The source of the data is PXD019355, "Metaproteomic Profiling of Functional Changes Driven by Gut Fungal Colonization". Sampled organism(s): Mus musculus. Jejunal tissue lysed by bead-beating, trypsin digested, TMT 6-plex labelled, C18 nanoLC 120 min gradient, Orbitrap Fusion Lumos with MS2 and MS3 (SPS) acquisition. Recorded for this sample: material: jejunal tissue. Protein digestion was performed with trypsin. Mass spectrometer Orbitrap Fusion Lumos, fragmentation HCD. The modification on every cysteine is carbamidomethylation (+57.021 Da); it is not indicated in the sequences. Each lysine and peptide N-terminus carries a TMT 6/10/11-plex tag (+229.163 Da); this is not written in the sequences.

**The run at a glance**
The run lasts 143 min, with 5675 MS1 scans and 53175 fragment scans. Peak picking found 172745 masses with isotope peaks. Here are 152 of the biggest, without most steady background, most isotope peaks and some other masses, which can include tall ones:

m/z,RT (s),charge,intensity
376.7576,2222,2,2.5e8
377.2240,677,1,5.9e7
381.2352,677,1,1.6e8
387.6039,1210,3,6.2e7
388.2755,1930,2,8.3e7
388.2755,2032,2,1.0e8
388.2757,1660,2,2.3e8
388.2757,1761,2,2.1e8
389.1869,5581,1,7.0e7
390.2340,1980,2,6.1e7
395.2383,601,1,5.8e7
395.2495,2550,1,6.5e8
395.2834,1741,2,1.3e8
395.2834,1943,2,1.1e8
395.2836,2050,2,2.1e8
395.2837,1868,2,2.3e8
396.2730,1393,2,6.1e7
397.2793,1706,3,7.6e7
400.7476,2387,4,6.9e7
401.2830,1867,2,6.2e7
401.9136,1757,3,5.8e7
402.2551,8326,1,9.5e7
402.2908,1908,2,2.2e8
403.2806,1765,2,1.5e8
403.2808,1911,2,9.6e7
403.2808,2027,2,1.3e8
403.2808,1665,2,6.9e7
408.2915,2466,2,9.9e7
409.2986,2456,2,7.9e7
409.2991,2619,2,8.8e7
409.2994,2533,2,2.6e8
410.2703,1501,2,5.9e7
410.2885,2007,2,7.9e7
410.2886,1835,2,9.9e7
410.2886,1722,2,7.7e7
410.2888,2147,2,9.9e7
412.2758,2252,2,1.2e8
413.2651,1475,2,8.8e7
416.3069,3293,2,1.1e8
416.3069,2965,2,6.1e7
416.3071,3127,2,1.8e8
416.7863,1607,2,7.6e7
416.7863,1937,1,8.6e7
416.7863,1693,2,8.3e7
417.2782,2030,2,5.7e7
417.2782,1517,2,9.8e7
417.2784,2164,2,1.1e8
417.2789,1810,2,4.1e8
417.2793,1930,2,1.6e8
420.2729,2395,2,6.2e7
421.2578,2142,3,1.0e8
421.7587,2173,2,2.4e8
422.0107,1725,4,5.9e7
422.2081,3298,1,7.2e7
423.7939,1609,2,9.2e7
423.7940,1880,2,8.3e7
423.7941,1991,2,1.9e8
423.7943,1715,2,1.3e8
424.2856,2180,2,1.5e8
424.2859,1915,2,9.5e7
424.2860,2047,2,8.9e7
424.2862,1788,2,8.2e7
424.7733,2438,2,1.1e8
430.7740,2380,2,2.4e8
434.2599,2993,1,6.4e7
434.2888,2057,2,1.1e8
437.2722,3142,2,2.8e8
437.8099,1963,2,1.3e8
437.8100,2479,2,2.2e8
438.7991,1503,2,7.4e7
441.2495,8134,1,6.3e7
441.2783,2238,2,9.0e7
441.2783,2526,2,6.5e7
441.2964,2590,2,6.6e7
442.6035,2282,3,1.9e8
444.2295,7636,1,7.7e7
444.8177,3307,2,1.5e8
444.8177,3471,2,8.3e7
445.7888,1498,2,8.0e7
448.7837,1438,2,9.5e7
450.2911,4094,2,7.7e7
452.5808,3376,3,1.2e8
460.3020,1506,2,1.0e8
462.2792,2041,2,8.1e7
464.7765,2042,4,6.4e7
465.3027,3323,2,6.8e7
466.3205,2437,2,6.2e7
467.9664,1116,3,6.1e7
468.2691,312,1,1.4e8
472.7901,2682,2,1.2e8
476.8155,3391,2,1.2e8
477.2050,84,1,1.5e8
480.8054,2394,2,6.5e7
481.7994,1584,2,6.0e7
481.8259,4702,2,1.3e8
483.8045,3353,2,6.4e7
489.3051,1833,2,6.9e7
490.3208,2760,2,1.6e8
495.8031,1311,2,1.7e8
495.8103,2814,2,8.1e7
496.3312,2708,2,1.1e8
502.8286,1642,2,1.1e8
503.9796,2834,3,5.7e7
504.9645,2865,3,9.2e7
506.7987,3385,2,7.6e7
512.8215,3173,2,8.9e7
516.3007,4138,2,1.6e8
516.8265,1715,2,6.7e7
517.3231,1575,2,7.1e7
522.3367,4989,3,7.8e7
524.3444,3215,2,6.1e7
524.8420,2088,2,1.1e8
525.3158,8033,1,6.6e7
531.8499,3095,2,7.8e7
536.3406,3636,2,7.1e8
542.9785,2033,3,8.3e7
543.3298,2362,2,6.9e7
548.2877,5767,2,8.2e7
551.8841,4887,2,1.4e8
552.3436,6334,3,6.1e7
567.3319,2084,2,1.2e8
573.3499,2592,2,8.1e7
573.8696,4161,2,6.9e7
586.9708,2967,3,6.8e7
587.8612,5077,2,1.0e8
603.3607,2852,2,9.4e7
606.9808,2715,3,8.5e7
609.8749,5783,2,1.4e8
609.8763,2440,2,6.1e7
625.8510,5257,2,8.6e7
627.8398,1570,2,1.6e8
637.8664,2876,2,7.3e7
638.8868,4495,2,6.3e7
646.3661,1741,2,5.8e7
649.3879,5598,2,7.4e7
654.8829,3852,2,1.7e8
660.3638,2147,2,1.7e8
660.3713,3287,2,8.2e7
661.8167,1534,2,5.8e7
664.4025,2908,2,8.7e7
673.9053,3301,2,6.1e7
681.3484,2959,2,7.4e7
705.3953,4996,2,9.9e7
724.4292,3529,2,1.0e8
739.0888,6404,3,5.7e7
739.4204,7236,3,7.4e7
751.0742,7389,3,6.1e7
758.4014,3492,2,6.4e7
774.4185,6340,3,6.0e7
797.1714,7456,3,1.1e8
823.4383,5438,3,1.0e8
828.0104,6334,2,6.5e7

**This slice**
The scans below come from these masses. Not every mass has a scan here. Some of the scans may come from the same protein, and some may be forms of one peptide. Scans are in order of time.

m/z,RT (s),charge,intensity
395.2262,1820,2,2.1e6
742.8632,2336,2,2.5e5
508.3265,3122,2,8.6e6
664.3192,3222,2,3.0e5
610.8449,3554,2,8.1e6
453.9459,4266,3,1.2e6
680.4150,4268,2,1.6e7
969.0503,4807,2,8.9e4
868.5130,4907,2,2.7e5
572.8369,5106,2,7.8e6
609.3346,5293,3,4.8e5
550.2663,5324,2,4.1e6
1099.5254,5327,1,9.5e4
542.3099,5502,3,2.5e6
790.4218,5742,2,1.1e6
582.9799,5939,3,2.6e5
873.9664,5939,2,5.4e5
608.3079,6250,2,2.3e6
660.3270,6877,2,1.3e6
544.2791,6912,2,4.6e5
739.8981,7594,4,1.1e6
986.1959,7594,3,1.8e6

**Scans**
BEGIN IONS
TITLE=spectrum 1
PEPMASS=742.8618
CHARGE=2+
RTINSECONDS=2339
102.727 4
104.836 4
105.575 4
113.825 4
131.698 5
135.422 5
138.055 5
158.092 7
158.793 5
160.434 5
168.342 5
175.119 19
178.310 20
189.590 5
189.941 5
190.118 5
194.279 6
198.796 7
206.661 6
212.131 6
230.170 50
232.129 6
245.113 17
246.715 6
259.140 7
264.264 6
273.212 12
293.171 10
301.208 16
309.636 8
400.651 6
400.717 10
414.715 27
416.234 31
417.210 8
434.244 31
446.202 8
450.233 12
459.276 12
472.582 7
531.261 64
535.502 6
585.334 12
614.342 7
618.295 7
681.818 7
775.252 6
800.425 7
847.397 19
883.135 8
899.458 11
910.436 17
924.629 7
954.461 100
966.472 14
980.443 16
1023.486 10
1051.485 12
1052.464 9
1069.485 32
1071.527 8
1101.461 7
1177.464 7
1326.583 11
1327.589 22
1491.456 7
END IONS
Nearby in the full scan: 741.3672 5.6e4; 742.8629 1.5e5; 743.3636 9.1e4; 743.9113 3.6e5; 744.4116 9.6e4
Best match: ADN(+0.98)SATGFGTGTR
Confidence in the match: firm, 99%
Not ruled out: n/a
Protein: Aminopeptidase N (Anpep, P97449)
Assignments: y10 at 954.461, b3 at 531.261, tag ion at 230.170, y11 at 1069.485, b2 at 416.234, y1 at 175.119, b7 at 847.397, b1 at 301.208, a1 at 273.212, b9 at 1051.485, y11-17 at 1052.464, y4-17 at 417.210, y1-17 at 158.092, y2-17 at 259.140, b4 at 618.295

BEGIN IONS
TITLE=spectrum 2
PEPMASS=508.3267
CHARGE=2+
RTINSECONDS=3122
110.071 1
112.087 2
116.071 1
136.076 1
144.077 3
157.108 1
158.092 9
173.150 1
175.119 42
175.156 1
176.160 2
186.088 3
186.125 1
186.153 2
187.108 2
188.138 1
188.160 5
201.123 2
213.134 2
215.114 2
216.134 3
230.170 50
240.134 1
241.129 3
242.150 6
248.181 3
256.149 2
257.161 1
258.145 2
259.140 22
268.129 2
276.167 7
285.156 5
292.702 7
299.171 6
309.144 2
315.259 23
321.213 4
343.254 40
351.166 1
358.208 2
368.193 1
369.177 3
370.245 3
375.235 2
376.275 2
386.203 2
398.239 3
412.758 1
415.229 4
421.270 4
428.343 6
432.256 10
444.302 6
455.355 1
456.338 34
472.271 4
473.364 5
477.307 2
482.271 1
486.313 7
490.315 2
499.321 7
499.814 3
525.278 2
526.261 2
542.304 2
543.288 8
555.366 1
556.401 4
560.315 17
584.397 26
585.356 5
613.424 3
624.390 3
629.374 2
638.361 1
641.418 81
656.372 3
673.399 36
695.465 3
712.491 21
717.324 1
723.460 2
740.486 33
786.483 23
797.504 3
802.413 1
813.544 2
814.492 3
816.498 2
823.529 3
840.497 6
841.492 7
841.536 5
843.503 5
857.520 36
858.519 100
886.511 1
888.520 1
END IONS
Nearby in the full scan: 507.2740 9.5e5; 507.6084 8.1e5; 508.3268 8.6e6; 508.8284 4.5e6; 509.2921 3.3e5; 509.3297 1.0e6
Best match: LIQGVTR
Confidence in the match: firm, 99%
Not ruled out: n/a
Protein: Aminopeptidase N (Anpep, P97449)
Assignments: b4 at 641.418, tag ion at 230.170, y1 at 175.119, b1 at 343.254, y6 at 673.399, b2 at 456.338, b5 at 740.486, b3 at 584.397, a1 at 315.259, y2-17 at 259.140, a5 at 712.491, y5 at 560.315, y4 at 432.256, y1-17 at 158.092, y5-17 at 543.288, prec-18^2+ at 499.321, y2 at 276.167, a2 at 428.343, int. IQG at 299.171, int. IQ at 242.150, b6 at 841.536, int. QGV at 285.156, a3 at 556.401, y4-17 at 415.229, b4-17 at 624.390, prec-17^2+ at 499.814, a4 at 613.424, int. QG at 186.088, int. IQGV at 398.239, y6-17 at 656.372, b6-18 at 823.529, b5-17 at 723.460, a6 at 813.544, y3 at 375.235, int. GVT at 258.145, y3-17 at 358.208, y5-18 at 542.304, int. VT at 201.123, int. QGVT at 386.203, imm. R-17 at 112.087, int. GVT-18 at 240.134, y1-18 at 157.108

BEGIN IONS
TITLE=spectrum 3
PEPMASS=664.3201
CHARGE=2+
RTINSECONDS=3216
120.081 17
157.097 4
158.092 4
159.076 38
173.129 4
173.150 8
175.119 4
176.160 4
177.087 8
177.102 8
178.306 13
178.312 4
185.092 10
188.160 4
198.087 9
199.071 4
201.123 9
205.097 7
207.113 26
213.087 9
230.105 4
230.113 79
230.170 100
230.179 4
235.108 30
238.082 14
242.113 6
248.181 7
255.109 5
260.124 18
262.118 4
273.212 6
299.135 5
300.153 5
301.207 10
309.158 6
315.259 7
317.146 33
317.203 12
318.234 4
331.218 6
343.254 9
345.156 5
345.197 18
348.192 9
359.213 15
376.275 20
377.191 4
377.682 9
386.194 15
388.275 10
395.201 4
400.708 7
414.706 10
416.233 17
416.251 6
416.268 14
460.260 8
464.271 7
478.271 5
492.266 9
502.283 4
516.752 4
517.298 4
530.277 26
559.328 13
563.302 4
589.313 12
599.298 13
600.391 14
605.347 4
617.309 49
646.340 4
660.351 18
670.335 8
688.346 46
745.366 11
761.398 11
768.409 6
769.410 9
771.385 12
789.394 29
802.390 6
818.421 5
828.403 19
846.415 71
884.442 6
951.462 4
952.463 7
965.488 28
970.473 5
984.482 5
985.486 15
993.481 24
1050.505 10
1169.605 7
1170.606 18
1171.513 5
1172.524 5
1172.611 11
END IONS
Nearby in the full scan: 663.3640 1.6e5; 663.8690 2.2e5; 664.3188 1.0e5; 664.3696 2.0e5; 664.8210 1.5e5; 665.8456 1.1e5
Best match: ADNSATGFGTGT
Confidence in the match: firm, 99%
Not ruled out: n/a
Protein: Aminopeptidase N (Anpep, P97449)
Assignments: tag ion at 230.170, int. ATG at 230.113, b7 at 846.415, b4 at 617.309, b5 at 688.346, y2-18 at 159.076, y4-18 at 317.146, b6 at 789.394, a8 at 965.488, b3 at 530.277, b8 at 993.481, b7-18 at 828.403, a5 at 660.351, y3-18 at 260.124, imm. F at 120.081, b2 at 416.233, b4-18 at 599.298, a4 at 589.313, b6-18 at 771.385, a6 at 761.398, b9 at 1050.505, b1 at 301.207, b5-18 at 670.335, y2 at 177.087, a1 at 273.212, a7 at 818.421, a3 at 502.283, int. GFG at 262.118

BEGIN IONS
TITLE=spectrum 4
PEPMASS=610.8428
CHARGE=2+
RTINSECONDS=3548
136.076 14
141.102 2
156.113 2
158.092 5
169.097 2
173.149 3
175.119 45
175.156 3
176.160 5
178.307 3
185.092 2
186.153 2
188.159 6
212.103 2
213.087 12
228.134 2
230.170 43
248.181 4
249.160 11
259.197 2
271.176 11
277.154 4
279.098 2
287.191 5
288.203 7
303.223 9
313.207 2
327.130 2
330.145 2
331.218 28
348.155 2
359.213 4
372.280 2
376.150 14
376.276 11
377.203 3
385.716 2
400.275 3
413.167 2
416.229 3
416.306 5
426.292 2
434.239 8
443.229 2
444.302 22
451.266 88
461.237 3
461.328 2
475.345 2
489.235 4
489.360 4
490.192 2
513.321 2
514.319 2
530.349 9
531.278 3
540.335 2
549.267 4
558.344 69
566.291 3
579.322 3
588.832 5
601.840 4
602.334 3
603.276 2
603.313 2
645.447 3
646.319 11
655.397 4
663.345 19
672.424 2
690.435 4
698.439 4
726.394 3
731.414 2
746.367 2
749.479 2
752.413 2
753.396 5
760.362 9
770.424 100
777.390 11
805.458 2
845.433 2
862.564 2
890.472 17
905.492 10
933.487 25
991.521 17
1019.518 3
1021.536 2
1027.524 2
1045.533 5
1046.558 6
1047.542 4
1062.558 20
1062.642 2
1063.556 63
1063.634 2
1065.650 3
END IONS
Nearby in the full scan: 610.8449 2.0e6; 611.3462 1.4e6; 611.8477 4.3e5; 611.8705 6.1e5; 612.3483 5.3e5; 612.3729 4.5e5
Best match: TLNPDYIR
Confidence in the match: firm, 99%
Not ruled out: n/a
Protein: Aminopeptidase N (Anpep, P97449)
Assignments: b5 at 770.424, y3 at 451.266, b3 at 558.344, y1 at 175.119, tag ion at 230.170, b1 at 331.218, b6 at 933.487, b2 at 444.302, y5 at 663.345, y7 at 890.472, imm. Y at 136.076, int. PDY at 376.150, int. PD at 213.087, y6 at 777.390, y2-17 at 271.176, int. YI-28 at 249.160, y5-17 at 646.319, a6 at 905.492, y6-17 at 760.362, a1 at 303.223, a3 at 530.349, y3-17 at 434.239, y2 at 288.203, a2 at 416.306, y1-17 at 158.092, b5-17 at 753.396, int. YI at 277.154, y4-17 at 549.267, int. PDYI at 489.235, prec-18^2+ at 601.840, b4 at 655.397, prec-17^2+ at 602.334, y4 at 566.291, b2-18 at 426.292, int. NPDY at 490.192, int. NP at 212.103, int. PD-28 at 185.092, int. LN at 228.134, b5-18 at 752.413, int. DY at 279.098, b3-18 at 540.335, int. NPD at 327.130

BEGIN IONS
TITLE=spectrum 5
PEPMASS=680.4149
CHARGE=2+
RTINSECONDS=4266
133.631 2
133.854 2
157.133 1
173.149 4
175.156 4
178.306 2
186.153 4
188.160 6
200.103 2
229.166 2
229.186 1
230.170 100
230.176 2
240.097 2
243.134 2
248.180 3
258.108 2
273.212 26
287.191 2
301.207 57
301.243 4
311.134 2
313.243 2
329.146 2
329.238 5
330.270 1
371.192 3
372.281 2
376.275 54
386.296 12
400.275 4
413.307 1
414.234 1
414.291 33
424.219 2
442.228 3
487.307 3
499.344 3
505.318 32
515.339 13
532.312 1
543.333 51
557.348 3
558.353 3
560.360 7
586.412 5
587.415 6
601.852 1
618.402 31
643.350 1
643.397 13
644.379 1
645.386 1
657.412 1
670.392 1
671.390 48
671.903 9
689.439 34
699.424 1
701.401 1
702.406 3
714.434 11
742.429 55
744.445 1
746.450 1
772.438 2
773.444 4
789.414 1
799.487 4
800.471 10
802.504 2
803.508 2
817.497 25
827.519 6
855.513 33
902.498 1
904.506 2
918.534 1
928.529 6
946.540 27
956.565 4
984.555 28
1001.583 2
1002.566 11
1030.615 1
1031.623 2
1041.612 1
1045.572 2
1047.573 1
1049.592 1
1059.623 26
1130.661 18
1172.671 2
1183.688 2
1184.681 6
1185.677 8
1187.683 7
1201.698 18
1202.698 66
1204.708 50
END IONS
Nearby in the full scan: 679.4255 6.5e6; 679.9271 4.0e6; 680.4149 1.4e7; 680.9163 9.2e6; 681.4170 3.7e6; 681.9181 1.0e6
Best match: ALEQALEK
Confidence in the match: firm, 99%
Not ruled out: n/a
Protein: Aminopeptidase N (Anpep, P97449)
Assignments: tag ion at 230.170, b1 at 301.207, b5 at 742.429, y1 at 376.275, b3 at 543.333, b4 at 671.390, y4 at 689.439, b2 at 414.291, b6 at 855.513, y2 at 505.318, y3 at 618.402, b7 at 984.555, y6 at 946.540, y7 at 1059.623, a1 at 273.212, y5 at 817.497, a4 at 643.397, a3 at 515.339, a2 at 386.296, a5 at 714.434, y5-17 at 800.471, prec-17^2+ at 671.903, a6 at 827.519, y6-18 at 928.529, a7 at 956.565, y5-18 at 799.487, int. LEQA at 442.228, y2-18 at 487.307, int. LEQ at 371.192, int. LE at 243.134, int. EQA at 329.146, int. EQ at 258.108, int. EQA-18 at 311.134, int. EQ-18 at 240.097, int. QA at 200.103, y7-18 at 1041.612
Likely also present: VLDSGAPIK [z=2] - b3 at 557.348, y3 at 586.412, b4 at 644.379, b5 at 701.401, b6 at 772.438

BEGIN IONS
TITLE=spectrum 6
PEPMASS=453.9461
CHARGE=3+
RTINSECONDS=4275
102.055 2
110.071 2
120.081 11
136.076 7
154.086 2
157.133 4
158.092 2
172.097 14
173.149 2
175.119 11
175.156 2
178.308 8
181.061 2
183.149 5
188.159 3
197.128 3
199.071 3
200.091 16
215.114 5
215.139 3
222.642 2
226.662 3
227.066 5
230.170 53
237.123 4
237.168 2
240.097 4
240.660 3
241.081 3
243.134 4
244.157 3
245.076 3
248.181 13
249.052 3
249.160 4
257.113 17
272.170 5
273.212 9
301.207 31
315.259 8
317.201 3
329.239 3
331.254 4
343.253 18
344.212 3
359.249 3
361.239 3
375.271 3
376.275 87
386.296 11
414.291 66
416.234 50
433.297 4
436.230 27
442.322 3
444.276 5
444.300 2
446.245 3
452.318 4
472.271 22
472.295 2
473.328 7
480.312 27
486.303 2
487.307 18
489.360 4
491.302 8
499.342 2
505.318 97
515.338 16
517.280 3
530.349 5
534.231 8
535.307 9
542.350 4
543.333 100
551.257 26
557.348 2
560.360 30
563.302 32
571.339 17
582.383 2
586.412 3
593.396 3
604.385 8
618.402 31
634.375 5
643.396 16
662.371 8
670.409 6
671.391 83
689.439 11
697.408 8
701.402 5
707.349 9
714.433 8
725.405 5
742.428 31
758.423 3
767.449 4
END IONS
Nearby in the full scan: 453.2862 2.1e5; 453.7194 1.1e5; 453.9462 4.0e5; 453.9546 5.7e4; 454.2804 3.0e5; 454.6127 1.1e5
The same neutral mass as scan 5, at another charge and at about the same time. Shared peaks include that scan's b2, b3, b4, b5, y1, y2, y3 and y4.
Best match: ALEQALEK
Confidence in the match: firm, 99%
Not ruled out: n/a
Protein: Aminopeptidase N (Anpep, P97449)
Assignments: b3 at 543.333, y2 at 505.318, y1 at 376.275, b4 at 671.391, b2 at 414.291, tag ion at 230.170, y3 at 618.402, b5 at 742.428, b1 at 301.207, y2-18 at 487.307, a4 at 643.396, a3 at 515.338, y4 at 689.439, a2 at 386.296, a1 at 273.212, a5 at 714.433, b5-17 at 725.405, int. LE at 243.134, int. LE-28 at 215.139, y2-18^2+ at 244.157, y1-17 at 359.249, imm. E at 102.055

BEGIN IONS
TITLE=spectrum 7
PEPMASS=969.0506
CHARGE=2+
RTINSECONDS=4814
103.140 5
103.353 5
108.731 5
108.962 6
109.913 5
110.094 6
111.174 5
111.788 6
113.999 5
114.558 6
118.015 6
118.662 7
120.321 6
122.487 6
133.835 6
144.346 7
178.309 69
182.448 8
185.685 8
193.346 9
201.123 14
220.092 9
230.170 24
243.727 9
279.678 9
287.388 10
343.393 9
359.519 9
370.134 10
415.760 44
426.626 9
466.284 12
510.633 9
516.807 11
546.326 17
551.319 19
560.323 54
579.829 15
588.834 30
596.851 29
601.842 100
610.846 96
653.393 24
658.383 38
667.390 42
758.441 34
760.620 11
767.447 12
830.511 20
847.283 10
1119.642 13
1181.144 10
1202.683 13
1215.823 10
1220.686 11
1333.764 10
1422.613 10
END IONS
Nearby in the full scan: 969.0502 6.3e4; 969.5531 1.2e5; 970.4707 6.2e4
Best match: KQDTTSTIISIASN
Confidence in the match: good, 85%
Not ruled out: n/a
Protein: Aminopeptidase N (Anpep, P97449)
Assignments: b7-18^2+ at 601.842, b7^2+ at 610.846, b8^2+ at 667.390, b8-18^2+ at 658.383, b10-18^2+ at 758.441, tag ion at 230.170, b3 at 830.511, b7-18 at 1202.683, b6 at 1119.642, b10^2+ at 767.447, b7 at 1220.686, b8 at 1333.764, y2 at 220.092

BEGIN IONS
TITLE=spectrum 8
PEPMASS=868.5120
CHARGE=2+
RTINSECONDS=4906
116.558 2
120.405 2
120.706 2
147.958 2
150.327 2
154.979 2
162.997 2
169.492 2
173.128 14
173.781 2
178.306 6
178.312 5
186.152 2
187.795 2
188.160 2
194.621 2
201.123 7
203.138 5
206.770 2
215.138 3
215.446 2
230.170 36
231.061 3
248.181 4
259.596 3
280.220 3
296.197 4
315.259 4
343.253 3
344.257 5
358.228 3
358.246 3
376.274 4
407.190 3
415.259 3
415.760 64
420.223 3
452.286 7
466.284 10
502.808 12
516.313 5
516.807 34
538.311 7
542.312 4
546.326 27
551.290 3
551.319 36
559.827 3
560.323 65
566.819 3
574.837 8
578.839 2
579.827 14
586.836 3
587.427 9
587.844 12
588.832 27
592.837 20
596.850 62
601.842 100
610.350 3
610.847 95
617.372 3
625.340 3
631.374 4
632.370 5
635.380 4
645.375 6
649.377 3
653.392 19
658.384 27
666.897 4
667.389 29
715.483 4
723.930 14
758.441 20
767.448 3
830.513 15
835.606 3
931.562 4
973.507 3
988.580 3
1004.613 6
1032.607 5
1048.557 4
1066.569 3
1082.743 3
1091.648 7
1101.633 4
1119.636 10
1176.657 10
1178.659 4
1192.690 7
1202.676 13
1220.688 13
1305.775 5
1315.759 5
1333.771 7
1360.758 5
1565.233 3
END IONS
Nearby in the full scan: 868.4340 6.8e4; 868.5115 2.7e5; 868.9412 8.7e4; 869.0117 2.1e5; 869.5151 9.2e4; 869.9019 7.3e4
Against scan 7, this peptide measures about 201.08 Da lighter. Recurring here: that scan's b3, b6, b7, b7^2+, b8, b8^2+ and b10^2+.
Best match: KQDTTSTIISIA
Confidence in the match: firm, 99%
Not ruled out: n/a
Protein: Aminopeptidase N (Anpep, P97449)
Assignments: b7-18^2+ at 601.842, b7^2+ at 610.847, b6^2+ at 560.323, b6-18^2+ at 551.319, tag ion at 230.170, b8^2+ at 667.389, b8-18^2+ at 658.384, b10-18^2+ at 758.441, b3 at 830.513, int. IS-28 at 173.128, b9^2+ at 723.930, b7-18 at 1202.676, b7 at 1220.688, b6 at 1119.636, b1 at 587.427, int. IS at 201.123, b8 at 1333.771, a6 at 1091.648, a7 at 1192.690, a5 at 1004.613, b5 at 1032.607, y2 at 203.138, b8-18 at 1315.759, a8 at 1305.775, b4 at 931.562, b6-18 at 1101.633, b2 at 715.483, int. TI at 215.138, b10^2+ at 767.448

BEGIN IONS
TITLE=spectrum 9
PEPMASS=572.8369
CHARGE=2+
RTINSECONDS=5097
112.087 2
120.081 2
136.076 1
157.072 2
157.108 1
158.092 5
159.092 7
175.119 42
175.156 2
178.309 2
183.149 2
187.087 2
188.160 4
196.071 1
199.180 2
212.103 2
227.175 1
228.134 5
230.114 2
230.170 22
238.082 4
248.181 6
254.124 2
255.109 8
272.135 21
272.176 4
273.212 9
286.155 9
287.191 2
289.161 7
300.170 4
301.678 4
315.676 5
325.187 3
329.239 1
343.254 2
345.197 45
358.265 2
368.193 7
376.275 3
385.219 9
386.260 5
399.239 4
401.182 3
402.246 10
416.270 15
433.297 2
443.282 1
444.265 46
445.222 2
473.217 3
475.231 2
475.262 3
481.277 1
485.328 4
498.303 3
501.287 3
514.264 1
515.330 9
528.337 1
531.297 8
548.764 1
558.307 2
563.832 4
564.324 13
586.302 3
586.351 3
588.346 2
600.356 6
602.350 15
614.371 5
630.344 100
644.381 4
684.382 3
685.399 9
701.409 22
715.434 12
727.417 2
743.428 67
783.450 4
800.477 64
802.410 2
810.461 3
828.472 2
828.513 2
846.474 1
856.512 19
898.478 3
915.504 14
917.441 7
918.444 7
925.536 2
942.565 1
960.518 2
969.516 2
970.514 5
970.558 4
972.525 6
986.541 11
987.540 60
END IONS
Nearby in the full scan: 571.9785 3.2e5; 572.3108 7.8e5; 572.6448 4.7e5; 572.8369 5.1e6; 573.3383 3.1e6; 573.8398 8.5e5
Best match: DVWILNR
Confidence in the match: firm, 99%
Not ruled out: n/a
Protein: Aminopeptidase N (Anpep, P97449)
Assignments: b3 at 630.344, b4 at 743.428, y6 at 800.477, b2 at 444.265, b1 at 345.197, y1 at 175.119, tag ion at 230.170, y5 at 701.409, y2-17 at 272.135, b5 at 856.512, a3 at 602.350, a2 at 416.270, prec-17^2+ at 564.324, a4 at 715.434, y3 at 402.246, y4 at 515.330, y3-17 at 385.219, int. VW at 286.155, imm. W at 159.092, y2 at 289.161, y1-17 at 158.092, int. LN at 228.134, int. VWI at 399.239, b6 at 970.558, int. WI at 300.170, prec-18^2+ at 563.832, int. WI-28 at 272.176, y6-17 at 783.450, y4-17 at 498.303, y5-17 at 684.382, a5 at 828.513, imm. R-17 at 112.087, int. IL-28 at 199.180, y1-18 at 157.108, a6 at 942.565, int. IL at 227.175

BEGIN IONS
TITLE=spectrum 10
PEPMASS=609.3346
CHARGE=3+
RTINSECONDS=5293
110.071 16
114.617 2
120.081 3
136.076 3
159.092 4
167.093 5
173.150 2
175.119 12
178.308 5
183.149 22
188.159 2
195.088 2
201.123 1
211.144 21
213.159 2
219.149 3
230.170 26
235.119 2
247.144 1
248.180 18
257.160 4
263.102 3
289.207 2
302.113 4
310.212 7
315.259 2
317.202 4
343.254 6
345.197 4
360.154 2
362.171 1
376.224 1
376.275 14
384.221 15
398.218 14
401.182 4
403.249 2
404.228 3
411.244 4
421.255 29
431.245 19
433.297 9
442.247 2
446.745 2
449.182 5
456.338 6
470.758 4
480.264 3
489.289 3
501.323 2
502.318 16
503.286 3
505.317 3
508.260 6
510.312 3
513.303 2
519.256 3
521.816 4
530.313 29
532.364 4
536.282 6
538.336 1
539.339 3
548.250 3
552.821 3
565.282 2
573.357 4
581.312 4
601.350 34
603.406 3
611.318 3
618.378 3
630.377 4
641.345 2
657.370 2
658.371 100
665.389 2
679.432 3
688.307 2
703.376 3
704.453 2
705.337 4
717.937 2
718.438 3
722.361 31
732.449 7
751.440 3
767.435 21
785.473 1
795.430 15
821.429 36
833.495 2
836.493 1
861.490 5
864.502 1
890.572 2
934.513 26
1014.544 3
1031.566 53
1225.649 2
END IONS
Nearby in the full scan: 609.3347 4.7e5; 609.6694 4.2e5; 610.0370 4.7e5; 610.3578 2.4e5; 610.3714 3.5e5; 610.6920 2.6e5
Best match: SNVAGHPLVWDFVR
Confidence in the match: firm, 99%
Not ruled out: n/a
Protein: Aminopeptidase N (Anpep, P97449)
Assignments: b5 at 658.371, y8 at 1031.566, y6 at 821.429, b4 at 601.350, y5 at 722.361, b3 at 530.313, y3 at 421.255, y7 at 934.513, tag ion at 230.170, int. PL-28 at 183.149, int. PL at 211.144, a6 at 767.435, b2 at 431.245, imm. H at 110.071, a3 at 502.318, b6 at 795.430, b6^2+ at 398.218, y1 at 175.119, int. PLV at 310.212, y4 at 536.282, int. WDF at 449.182, int. GH-28 at 167.093, a4 at 573.357, imm. W at 159.092, int. VWD at 401.182, b1 at 317.202, a5 at 630.377, int. WD at 302.113, y2-17 at 257.160, y5-17 at 705.337, int. VWDF at 548.250, b11^2+ at 703.376, int. PLVWD at 611.318, b9^2+ at 552.821, b8^2+ at 503.286, int. FV-28 at 219.149, y8-17 at 1014.544, y4-17 at 519.256, imm. F at 120.081, y3-17 at 404.228, int. DF at 263.102, y10 at 1225.649, a2 at 403.249, int. HP at 235.119, a1 at 289.207, b5-17 at 641.345, int. LV at 213.159, b7^2+ at 446.745, int. GH at 195.088, int. FV at 247.144, int. DFV at 362.171

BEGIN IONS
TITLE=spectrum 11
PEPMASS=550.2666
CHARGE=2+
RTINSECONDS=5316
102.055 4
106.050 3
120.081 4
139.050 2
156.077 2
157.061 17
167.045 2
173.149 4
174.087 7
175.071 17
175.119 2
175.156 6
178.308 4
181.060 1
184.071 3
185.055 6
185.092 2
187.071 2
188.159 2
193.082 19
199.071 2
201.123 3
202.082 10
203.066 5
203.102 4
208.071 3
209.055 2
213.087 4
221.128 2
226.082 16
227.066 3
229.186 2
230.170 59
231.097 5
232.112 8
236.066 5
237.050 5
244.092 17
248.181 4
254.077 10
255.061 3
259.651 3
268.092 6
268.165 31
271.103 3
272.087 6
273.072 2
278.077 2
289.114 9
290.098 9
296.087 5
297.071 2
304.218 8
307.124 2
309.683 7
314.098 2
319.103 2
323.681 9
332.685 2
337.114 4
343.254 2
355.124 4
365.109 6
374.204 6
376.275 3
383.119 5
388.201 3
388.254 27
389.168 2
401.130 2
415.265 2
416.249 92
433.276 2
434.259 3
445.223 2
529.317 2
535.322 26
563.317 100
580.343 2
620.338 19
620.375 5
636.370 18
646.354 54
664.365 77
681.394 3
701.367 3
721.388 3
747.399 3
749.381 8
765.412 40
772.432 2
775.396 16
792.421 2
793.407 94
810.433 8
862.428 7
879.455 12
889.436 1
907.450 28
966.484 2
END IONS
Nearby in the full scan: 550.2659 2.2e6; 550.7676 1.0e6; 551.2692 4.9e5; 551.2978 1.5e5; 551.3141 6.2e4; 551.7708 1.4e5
Best match: WFTENSS
Confidence in the match: firm, 99%
Not ruled out: n/a
Protein: Aminopeptidase N (Anpep, P97449)
Assignments: b2 at 563.317, b4 at 793.407, b1 at 416.249, b3 at 664.365, tag ion at 230.170, b3-18 at 646.354, a4 at 765.412, b5 at 907.450, a1 at 388.254, a2 at 535.322, y2 at 193.082, a3 at 636.370, int. EN at 244.092, y2-18 at 175.071, int. EN-18 at 226.082, b4-18 at 775.396, a5 at 879.455, int. NS at 202.082, y3-17 at 290.098, y3-18 at 289.114, int. NS-28 at 174.087, int. TE at 231.097, int. TE-28 at 203.102, imm. F at 120.081, int. TE-18 at 213.087, imm. E at 102.055, y1 at 106.050, int. NS-18 at 184.071, y3 at 307.124, b5-18 at 889.436

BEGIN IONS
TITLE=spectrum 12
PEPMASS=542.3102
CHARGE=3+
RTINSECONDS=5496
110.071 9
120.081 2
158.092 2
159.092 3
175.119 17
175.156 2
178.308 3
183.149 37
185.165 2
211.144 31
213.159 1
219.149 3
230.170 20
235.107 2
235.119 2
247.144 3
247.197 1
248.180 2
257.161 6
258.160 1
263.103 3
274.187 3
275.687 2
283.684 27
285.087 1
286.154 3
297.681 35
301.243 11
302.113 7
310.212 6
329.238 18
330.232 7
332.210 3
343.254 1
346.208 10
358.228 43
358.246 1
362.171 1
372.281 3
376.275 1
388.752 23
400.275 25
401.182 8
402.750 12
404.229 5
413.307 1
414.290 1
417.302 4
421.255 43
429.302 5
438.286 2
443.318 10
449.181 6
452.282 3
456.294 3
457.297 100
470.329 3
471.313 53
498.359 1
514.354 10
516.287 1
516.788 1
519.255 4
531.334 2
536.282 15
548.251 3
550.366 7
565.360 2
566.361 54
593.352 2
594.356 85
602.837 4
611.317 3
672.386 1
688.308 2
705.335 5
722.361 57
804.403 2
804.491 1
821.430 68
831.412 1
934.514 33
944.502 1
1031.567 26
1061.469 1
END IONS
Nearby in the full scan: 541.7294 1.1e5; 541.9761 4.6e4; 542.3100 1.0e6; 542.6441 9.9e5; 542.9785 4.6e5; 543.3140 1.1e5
Compared with scan 10, the neutral mass is about 201.07 Da lighter. Recurring here: that scan's y1, y3, y4, y5, y6, y7 and y8. Shifted by that mass, divided by the ion's charge: scan 10's b3 to 329.238 (b1 here), b4 to 400.275 (b2 here), b5 to 457.297 (b3 here), b6 to 594.356 (b4 here), b6^2+ to 297.681 (b4^2+ here).
Best match: VAGHPLVWDFVR
Confidence in the match: firm, 99%
Not ruled out: n/a
Protein: Aminopeptidase N (Anpep, P97449)
Assignments: b3 at 457.297, b4 at 594.356, y6 at 821.430, y5 at 722.361, a4 at 566.361, y3 at 421.255, int. PL-28 at 183.149, b4^2+ at 297.681, y7 at 934.514, int. PL at 211.144, y8 at 1031.567, b2 at 400.275, tag ion at 230.170, b1 at 329.238, y1 at 175.119, y4 at 536.282, b6^2+ at 402.750, a1 at 301.243, b5^2+ at 346.208, imm. H at 110.071, int. VWD at 401.182, int. WD at 302.113, int. PLV at 310.212, int. WDF at 449.181, y2-17 at 257.161, a3 at 429.302, y3-17 at 404.229, y5-17 at 705.335, b9^2+ at 602.837, y4-17 at 519.255, int. FV-28 at 219.149, int. DF at 263.103, imm. W at 159.092, int. FV at 247.144, int. VWDF at 548.251, b7^2+ at 452.282, int. VW at 286.154, y2 at 274.187, int. PLVWD at 611.317, a2 at 372.281, int. LV-28 at 185.165, imm. F at 120.081, y6-17 at 804.403, int. HP at 235.119, int. DF-28 at 235.107, y1-17 at 158.092, int. VW-28 at 258.160, int. DFV at 362.171, y8^2+ isotope at 516.788, y8^2+ at 516.287, b6 at 804.491, int. LV at 213.159

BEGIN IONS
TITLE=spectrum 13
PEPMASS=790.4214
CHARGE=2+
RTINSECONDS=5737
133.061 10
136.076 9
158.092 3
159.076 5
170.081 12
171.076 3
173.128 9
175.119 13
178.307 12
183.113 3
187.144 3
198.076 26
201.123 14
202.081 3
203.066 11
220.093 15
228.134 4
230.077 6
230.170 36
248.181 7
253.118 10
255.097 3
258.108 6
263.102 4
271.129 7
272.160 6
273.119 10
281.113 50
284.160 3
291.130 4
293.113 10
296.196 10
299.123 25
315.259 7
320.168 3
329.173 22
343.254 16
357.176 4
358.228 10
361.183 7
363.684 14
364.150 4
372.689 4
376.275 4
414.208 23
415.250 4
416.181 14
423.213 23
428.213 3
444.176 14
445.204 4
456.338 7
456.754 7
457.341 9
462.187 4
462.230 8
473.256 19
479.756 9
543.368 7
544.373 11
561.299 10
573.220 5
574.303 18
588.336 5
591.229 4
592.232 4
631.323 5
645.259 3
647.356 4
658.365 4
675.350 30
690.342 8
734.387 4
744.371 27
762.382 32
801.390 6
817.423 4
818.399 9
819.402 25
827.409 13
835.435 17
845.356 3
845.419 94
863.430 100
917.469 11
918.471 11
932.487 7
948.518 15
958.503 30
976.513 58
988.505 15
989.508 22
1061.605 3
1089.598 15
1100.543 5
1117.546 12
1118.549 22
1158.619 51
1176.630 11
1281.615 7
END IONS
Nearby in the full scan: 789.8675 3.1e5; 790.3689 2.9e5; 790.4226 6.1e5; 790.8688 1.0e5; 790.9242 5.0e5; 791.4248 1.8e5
Compared with scan 7, the neutral mass is about 357.26 Da lighter. The peaks in common include scan 7's y2. Shifted by that mass: that scan's b3 to 473.256 (b2 here), b6 to 762.382 (b5 here), b7 to 863.430 (b6 here), b8 to 976.513 (b7 here).
Best match: QDTTSTIISIASN
Confidence in the match: firm, 99%
Not ruled out: n/a
Protein: Aminopeptidase N (Anpep, P97449)
Assignments: b6 at 863.430, b6-18 at 845.419, b7 at 976.513, b9-18 at 1158.619, tag ion at 230.170, b5 at 762.382, b4 at 675.350, b7-18 at 958.503, b5-18 at 744.371, y10-17 at 989.508, b2 at 473.256, b3 at 574.303, a6 at 835.435, b8 at 1089.598, a7 at 948.518, y2 at 220.093, int. IS at 201.123, b9 at 1176.630, y2-17 at 203.066, b1 at 358.228, y3-18 at 273.119, y1 at 133.061, int. IS-28 at 173.128, int. SIA at 272.160, int. AS at 159.076, y3 at 291.130, a4 at 647.356, a5 at 734.387, y2-18 at 202.081, int. IS-18 at 183.113, a8 at 1061.605

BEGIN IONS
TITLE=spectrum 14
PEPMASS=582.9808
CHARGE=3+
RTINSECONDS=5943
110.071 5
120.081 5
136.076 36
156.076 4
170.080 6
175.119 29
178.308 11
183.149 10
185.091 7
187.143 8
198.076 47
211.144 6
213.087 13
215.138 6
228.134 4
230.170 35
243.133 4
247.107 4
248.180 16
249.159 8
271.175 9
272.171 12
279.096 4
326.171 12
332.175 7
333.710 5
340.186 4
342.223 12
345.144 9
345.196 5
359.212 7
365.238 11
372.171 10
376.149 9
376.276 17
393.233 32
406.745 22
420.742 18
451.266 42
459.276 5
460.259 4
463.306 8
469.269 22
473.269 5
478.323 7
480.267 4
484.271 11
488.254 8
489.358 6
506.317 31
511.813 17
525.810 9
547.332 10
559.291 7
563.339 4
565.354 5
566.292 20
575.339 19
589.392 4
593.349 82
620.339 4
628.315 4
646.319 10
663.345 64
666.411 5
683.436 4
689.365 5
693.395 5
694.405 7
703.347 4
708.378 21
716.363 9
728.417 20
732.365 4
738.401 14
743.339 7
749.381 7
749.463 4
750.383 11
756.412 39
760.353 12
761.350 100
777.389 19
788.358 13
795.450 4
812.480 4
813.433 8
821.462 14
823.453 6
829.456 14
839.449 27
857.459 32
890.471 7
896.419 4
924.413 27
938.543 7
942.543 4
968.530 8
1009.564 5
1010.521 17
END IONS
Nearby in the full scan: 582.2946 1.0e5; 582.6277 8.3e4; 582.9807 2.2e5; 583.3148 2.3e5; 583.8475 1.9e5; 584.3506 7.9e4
Relative to scan 4, this peptide measures about 526.25 Da heavier. The peaks in common include scan 4's y1, y3, y4, y5, y6 and y7. Shifted by that mass: that scan's b1 to 857.459 (b5 here).
Best match: YLSYTLNPDYIR
Confidence in the match: firm, 99%
Not ruled out: n/a
Protein: Aminopeptidase N (Anpep, P97449)
Assignments: b3 at 593.349, y5 at 663.345, y3 at 451.266, b4 at 756.412, imm. Y at 136.076, tag ion at 230.170, b1 at 393.233, b5 at 857.459, b2 at 506.317, y1 at 175.119, b5-18 at 839.449, y4 at 566.292, a4 at 728.417, y6 at 777.389, b3-18 at 575.339, b4-18 at 738.401, int. PD at 213.087, a1 at 365.238, y5-17 at 646.319, y2-17 at 271.175, int. PDY at 376.149, int. TL-28 at 187.143, a2 at 478.323, y5^2+ at 332.175, y7 at 890.471, int. PD-28 at 185.091, int. TL at 215.138, a3 at 565.354, int. LN at 228.134, int. DY at 279.096

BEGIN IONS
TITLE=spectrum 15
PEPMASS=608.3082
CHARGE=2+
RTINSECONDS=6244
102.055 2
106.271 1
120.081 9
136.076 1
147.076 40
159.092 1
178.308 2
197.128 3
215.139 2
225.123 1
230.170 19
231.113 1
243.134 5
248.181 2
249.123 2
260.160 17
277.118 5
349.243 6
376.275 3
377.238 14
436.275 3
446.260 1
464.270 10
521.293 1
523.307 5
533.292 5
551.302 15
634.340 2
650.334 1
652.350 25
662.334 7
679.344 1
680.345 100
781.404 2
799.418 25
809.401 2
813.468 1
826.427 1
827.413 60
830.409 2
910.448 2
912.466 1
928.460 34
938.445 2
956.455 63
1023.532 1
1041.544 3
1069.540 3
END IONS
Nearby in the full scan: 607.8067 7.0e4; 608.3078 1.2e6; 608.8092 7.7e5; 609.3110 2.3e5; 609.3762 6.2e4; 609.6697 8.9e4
Best match: FSSEFELQ
Confidence in the match: firm, 99%
Not ruled out: n/a
Protein: Aminopeptidase N (Anpep, P97449)
Assignments: b4 at 680.345, b6 at 956.455, b5 at 827.413, y1 at 147.076, a6 at 928.460, a5 at 799.418, a4 at 652.350, tag ion at 230.170, y2 at 260.160, b3 at 551.302, b1 at 377.238, b2 at 464.270, imm. F at 120.081, b4-18 at 662.334, a1 at 349.243, a3 at 523.307, b3-18 at 533.292, int. EF at 277.118, y2-17 at 243.134, a2 at 436.275, a7 at 1041.544, b7 at 1069.540, b6-18 at 938.445, int. EF-28 at 249.123, b5-18 at 809.401, imm. E at 102.055, b2-18 at 446.260

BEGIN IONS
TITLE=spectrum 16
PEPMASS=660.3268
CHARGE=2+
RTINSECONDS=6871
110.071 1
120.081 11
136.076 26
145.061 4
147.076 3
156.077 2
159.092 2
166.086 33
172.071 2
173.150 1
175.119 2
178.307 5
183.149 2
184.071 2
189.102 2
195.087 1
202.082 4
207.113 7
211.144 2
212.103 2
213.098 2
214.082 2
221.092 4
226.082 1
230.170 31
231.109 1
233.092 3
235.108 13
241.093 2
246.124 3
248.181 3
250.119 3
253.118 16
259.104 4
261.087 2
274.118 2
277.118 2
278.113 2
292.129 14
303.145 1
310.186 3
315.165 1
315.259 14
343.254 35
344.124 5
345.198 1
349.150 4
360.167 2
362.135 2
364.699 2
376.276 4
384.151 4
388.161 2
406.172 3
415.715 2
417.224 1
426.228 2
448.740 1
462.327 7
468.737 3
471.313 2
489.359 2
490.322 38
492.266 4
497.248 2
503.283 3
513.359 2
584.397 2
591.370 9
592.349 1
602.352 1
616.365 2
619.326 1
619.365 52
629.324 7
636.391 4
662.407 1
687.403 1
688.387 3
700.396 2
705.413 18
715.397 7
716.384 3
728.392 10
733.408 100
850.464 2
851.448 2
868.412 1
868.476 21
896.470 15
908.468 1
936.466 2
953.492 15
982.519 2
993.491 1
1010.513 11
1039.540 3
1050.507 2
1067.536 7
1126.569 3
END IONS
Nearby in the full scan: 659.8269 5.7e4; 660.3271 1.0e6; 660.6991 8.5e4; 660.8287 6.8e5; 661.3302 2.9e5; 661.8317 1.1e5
Best match: LFENYGGGSF
Confidence in the match: firm, 99%
Not ruled out: n/a
Protein: Aminopeptidase N (Anpep, P97449)
Assignments: b4 at 733.408, b3 at 619.365, b2 at 490.322, b1 at 343.254, y1 at 166.086, tag ion at 230.170, imm. Y at 136.076, a5 at 868.476, a4 at 705.413, y2 at 253.118, b6 at 953.492, b5 at 896.470, a1 at 315.259, y3-18 at 292.129, y2-18 at 235.108, imm. F at 120.081, b7 at 1010.513, a3 at 591.370, a2 at 462.327, b4-18 at 715.397, b8 at 1067.536, y4-18 at 349.150, int. GGS at 202.082, int. GS at 145.061, int. GGGS at 259.104, int. YG at 221.092, a8 at 1039.540, y5-18 at 406.172, int. NY-28 at 250.119, b4-17 at 716.384, a7 at 982.519, int. NY at 278.113, b8-17 at 1050.507, int. FE at 277.118, int. GGS-18 at 184.071, int. GGG at 172.071, b6-17 at 936.466, b7-17 at 993.491

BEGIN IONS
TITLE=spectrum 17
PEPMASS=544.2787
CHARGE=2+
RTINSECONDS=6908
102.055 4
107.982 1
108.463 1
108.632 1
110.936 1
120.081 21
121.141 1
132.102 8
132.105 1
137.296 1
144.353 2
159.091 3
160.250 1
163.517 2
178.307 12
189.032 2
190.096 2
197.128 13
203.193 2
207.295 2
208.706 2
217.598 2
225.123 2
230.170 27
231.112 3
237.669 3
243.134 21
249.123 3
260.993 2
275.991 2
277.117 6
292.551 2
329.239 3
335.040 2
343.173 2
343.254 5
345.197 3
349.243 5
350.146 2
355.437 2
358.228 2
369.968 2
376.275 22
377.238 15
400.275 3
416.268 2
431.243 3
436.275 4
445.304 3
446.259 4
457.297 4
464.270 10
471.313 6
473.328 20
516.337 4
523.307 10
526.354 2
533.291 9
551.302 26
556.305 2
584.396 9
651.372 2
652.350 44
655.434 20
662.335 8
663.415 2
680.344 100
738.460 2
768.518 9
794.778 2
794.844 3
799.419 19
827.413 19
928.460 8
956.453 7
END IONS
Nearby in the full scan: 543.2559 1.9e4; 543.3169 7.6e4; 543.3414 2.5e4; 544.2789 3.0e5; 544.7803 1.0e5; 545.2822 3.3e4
Relative to scan 15, this peptide measures about 128.06 Da lighter. Recurring here: scan 15's b1, b2, b3, b4, b5 and b6. Shifted by that mass: scan 15's y2 to 132.102 (y1 here).
Best match: FSSEFEL
Confidence in the match: firm, 98%
Not ruled out: n/a
Protein: Aminopeptidase N (Anpep, P97449)
Assignments: b4 at 680.344, a4 at 652.350, tag ion at 230.170, b3 at 551.302, y2-18 at 243.134, imm. F at 120.081, b5 at 827.413, a5 at 799.419, b1 at 377.238, b2 at 464.270, a3 at 523.307, b3-18 at 533.291, y1 at 132.102, b4-18 at 662.335, a6 at 928.460, b6 at 956.453, int. EF at 277.117, a1 at 349.243, b2-18 at 446.259, imm. E at 102.055, a2 at 436.275, int. EF-28 at 249.123

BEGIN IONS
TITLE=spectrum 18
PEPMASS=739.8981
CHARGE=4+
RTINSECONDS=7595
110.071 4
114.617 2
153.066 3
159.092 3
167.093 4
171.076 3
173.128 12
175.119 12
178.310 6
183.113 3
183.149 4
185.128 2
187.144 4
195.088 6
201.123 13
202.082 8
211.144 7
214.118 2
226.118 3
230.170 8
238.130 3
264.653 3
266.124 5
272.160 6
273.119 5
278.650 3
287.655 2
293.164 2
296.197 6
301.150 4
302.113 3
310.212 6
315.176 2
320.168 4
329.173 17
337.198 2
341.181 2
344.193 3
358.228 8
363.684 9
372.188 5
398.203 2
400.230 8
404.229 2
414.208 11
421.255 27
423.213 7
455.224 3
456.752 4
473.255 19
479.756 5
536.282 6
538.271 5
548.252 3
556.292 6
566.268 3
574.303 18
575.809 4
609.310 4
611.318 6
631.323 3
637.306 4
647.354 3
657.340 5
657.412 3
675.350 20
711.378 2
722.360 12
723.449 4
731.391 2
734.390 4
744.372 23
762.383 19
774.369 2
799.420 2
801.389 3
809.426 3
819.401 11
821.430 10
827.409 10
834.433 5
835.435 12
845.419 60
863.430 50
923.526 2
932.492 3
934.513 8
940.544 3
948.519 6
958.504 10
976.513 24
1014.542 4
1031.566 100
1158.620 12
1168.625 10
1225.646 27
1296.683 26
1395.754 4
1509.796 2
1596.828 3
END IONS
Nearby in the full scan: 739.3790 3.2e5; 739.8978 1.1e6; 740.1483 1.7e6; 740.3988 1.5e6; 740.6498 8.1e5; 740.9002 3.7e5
Compared with scan 10, this peptide measures about 1130.58 Da heavier. The peaks in common include scan 10's y1, y3, y4, y5, y6, y7, y8 and y10.
Best match: QDTTSTIISIASNVAGHPLVWDFVR
Confidence in the match: firm, 99%
Not ruled out: n/a
Protein: Aminopeptidase N (Anpep, P97449)
Assignments: y8 at 1031.566, b6-18 at 845.419, b6 at 863.430, y10 at 1225.646, y3 at 421.255, y11 at 1296.683, b7 at 976.513, b5-18 at 744.372, b4 at 675.350, b5 at 762.383, b2 at 473.255, b3 at 574.303, int. IS at 201.123, int. IS-28 at 173.128, y1 at 175.119, b9-18 at 1158.620, a6 at 835.435, y5 at 722.360, y9 at 1168.625, b7-18 at 958.504, y6 at 821.430, y7 at 934.513, int. SN at 202.082, b1 at 358.228, tag ion at 230.170, int. PL at 211.144, b3-18 at 556.292, int. PLV at 310.212, int. PLVWD at 611.318, int. GH at 195.088, y4 at 536.282, a7 at 948.519, int. SIA at 272.160, int. AGH at 266.124, int. ASN at 273.119, b4-18 at 657.340, y15^2+ at 834.433, int. ASNV at 372.188, int. GH-28 at 167.093, y12 at 1395.754, y9-18^2+ at 575.809, int. PL-28 at 183.149, int. SNV at 301.150, y8-17 at 1014.542, a5 at 734.390, imm. H at 110.071, int. WD at 302.113, imm. W at 159.092, a4 at 647.354, y14 at 1596.828, int. IS-18 at 183.113, int. VWDF at 548.252, y13 at 1509.796, int. NV at 214.118, int. IA at 185.128, y3-17 at 404.229

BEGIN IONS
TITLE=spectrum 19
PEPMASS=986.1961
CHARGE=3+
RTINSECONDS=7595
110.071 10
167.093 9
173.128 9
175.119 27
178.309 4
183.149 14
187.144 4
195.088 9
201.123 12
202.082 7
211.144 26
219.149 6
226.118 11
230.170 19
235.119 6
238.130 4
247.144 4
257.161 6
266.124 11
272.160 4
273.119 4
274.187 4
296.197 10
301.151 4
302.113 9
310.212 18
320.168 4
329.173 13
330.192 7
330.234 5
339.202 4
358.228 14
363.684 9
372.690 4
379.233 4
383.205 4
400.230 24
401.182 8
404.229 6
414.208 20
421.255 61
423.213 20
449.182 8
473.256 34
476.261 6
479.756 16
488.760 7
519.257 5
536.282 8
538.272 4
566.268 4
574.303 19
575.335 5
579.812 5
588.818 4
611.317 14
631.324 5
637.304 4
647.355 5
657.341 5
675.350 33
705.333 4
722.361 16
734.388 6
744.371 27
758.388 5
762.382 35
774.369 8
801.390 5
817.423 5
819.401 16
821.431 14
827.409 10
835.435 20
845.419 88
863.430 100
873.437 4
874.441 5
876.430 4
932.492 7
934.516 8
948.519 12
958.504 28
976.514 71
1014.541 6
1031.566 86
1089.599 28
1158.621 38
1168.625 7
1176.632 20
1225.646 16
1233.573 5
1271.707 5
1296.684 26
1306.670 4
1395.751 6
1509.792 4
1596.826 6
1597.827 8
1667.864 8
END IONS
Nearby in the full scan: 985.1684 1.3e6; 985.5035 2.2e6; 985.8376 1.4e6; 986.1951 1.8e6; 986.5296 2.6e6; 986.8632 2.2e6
Same neutral mass as scan 18, at another charge and at about the same time. Recurring here: that scan's y7, y8, y9, y10, y11, y12, y13 and y14.
Best match: QDTTSTIISIASNVAGHPLVWDFVR
Confidence in the match: firm, 99%
Not ruled out: n/a
Protein: Aminopeptidase N (Anpep, P97449)
Assignments: b6 at 863.430, b6-18 at 845.419, y8 at 1031.566, b7 at 976.514, y3 at 421.255, b9-18 at 1158.621, b5 at 762.382, b2 at 473.256, b4 at 675.350, b8 at 1089.599, b7-18 at 958.504, y1 at 175.119, b5-18 at 744.371, int. PL at 211.144, y11 at 1296.684, a6 at 835.435, b9 at 1176.632, b3 at 574.303, tag ion at 230.170, int. PLV at 310.212, y10 at 1225.646, y5 at 722.361, b1 at 358.228, y6 at 821.431, int. PLVWD at 611.317, int. PL-28 at 183.149, int. IS at 201.123, a7 at 948.519, int. AGH at 266.124, imm. H at 110.071, int. GH at 195.088, int. GH-28 at 167.093, int. IS-28 at 173.128, int. WD at 302.113, int. WDF at 449.182, y14 isotope at 1597.827, y15 at 1667.864, y4 at 536.282, y7 at 934.516, int. VWD at 401.182, y9 at 1168.625, int. SN at 202.082, y14 at 1596.826, y2-17 at 257.161, int. FV-28 at 219.149, y3-17 at 404.229, y12 at 1395.751, int. HP at 235.119, a5 at 734.388, y8-17 at 1014.541, b4-18 at 657.341, b10-18 at 1271.707, a1 at 330.234, a4 at 647.355, y4-17 at 519.257, int. PLVWDF at 758.388, y13 at 1509.792, y5-17 at 705.333, int. ASN at 273.119, int. FV at 247.144, int. SNV at 301.151, y2 at 274.187, int. SIA at 272.160

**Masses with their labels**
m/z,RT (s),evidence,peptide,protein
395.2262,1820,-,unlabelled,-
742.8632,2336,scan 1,ADN(+0.98)SATGFGTGTR,Anpep
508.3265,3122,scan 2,LIQGVTR,Anpep
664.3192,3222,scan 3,ADNSATGFGTGT,Anpep
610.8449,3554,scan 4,TLNPDYIR,Anpep
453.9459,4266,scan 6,ALEQALEK,Anpep
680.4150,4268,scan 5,ALEQALEK,Anpep
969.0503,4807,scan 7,KQDTTSTIISIASN,Anpep
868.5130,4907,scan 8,KQDTTSTIISIA,Anpep
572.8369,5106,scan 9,DVWILNR,Anpep
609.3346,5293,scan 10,SNVAGHPLVWDFVR,Anpep
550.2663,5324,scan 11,WFTENSS,Anpep
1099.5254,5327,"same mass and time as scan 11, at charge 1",WFTENSS,Anpep
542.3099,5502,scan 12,VAGHPLVWDFVR,Anpep
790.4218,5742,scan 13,QDTTSTIISIASN,Anpep
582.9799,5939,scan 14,YLSYTLNPDYIR,Anpep
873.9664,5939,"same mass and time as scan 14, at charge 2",YLSYTLNPDYIR,Anpep
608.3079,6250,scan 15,FSSEFELQ,Anpep
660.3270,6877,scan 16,LFENYGGGSF,Anpep
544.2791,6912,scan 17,FSSEFEL,Anpep
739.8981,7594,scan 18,QDTTSTIISIASNVAGHPLVWDFVR,Anpep
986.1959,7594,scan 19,QDTTSTIISIASNVAGHPLVWDFVR,Anpep

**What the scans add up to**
- Scans 1, 2, 3, 4, 5, 6, 7, 8, 9, 10, 11, 12, 13, 14, 15, 16, 17, 18 and 19: 17 peptides of Aminopeptidase N (Anpep, P97449). These scans cover residues 836-880, 886-895, 900-906, 908-915, 922-942 and 960-966 of its 966 residues.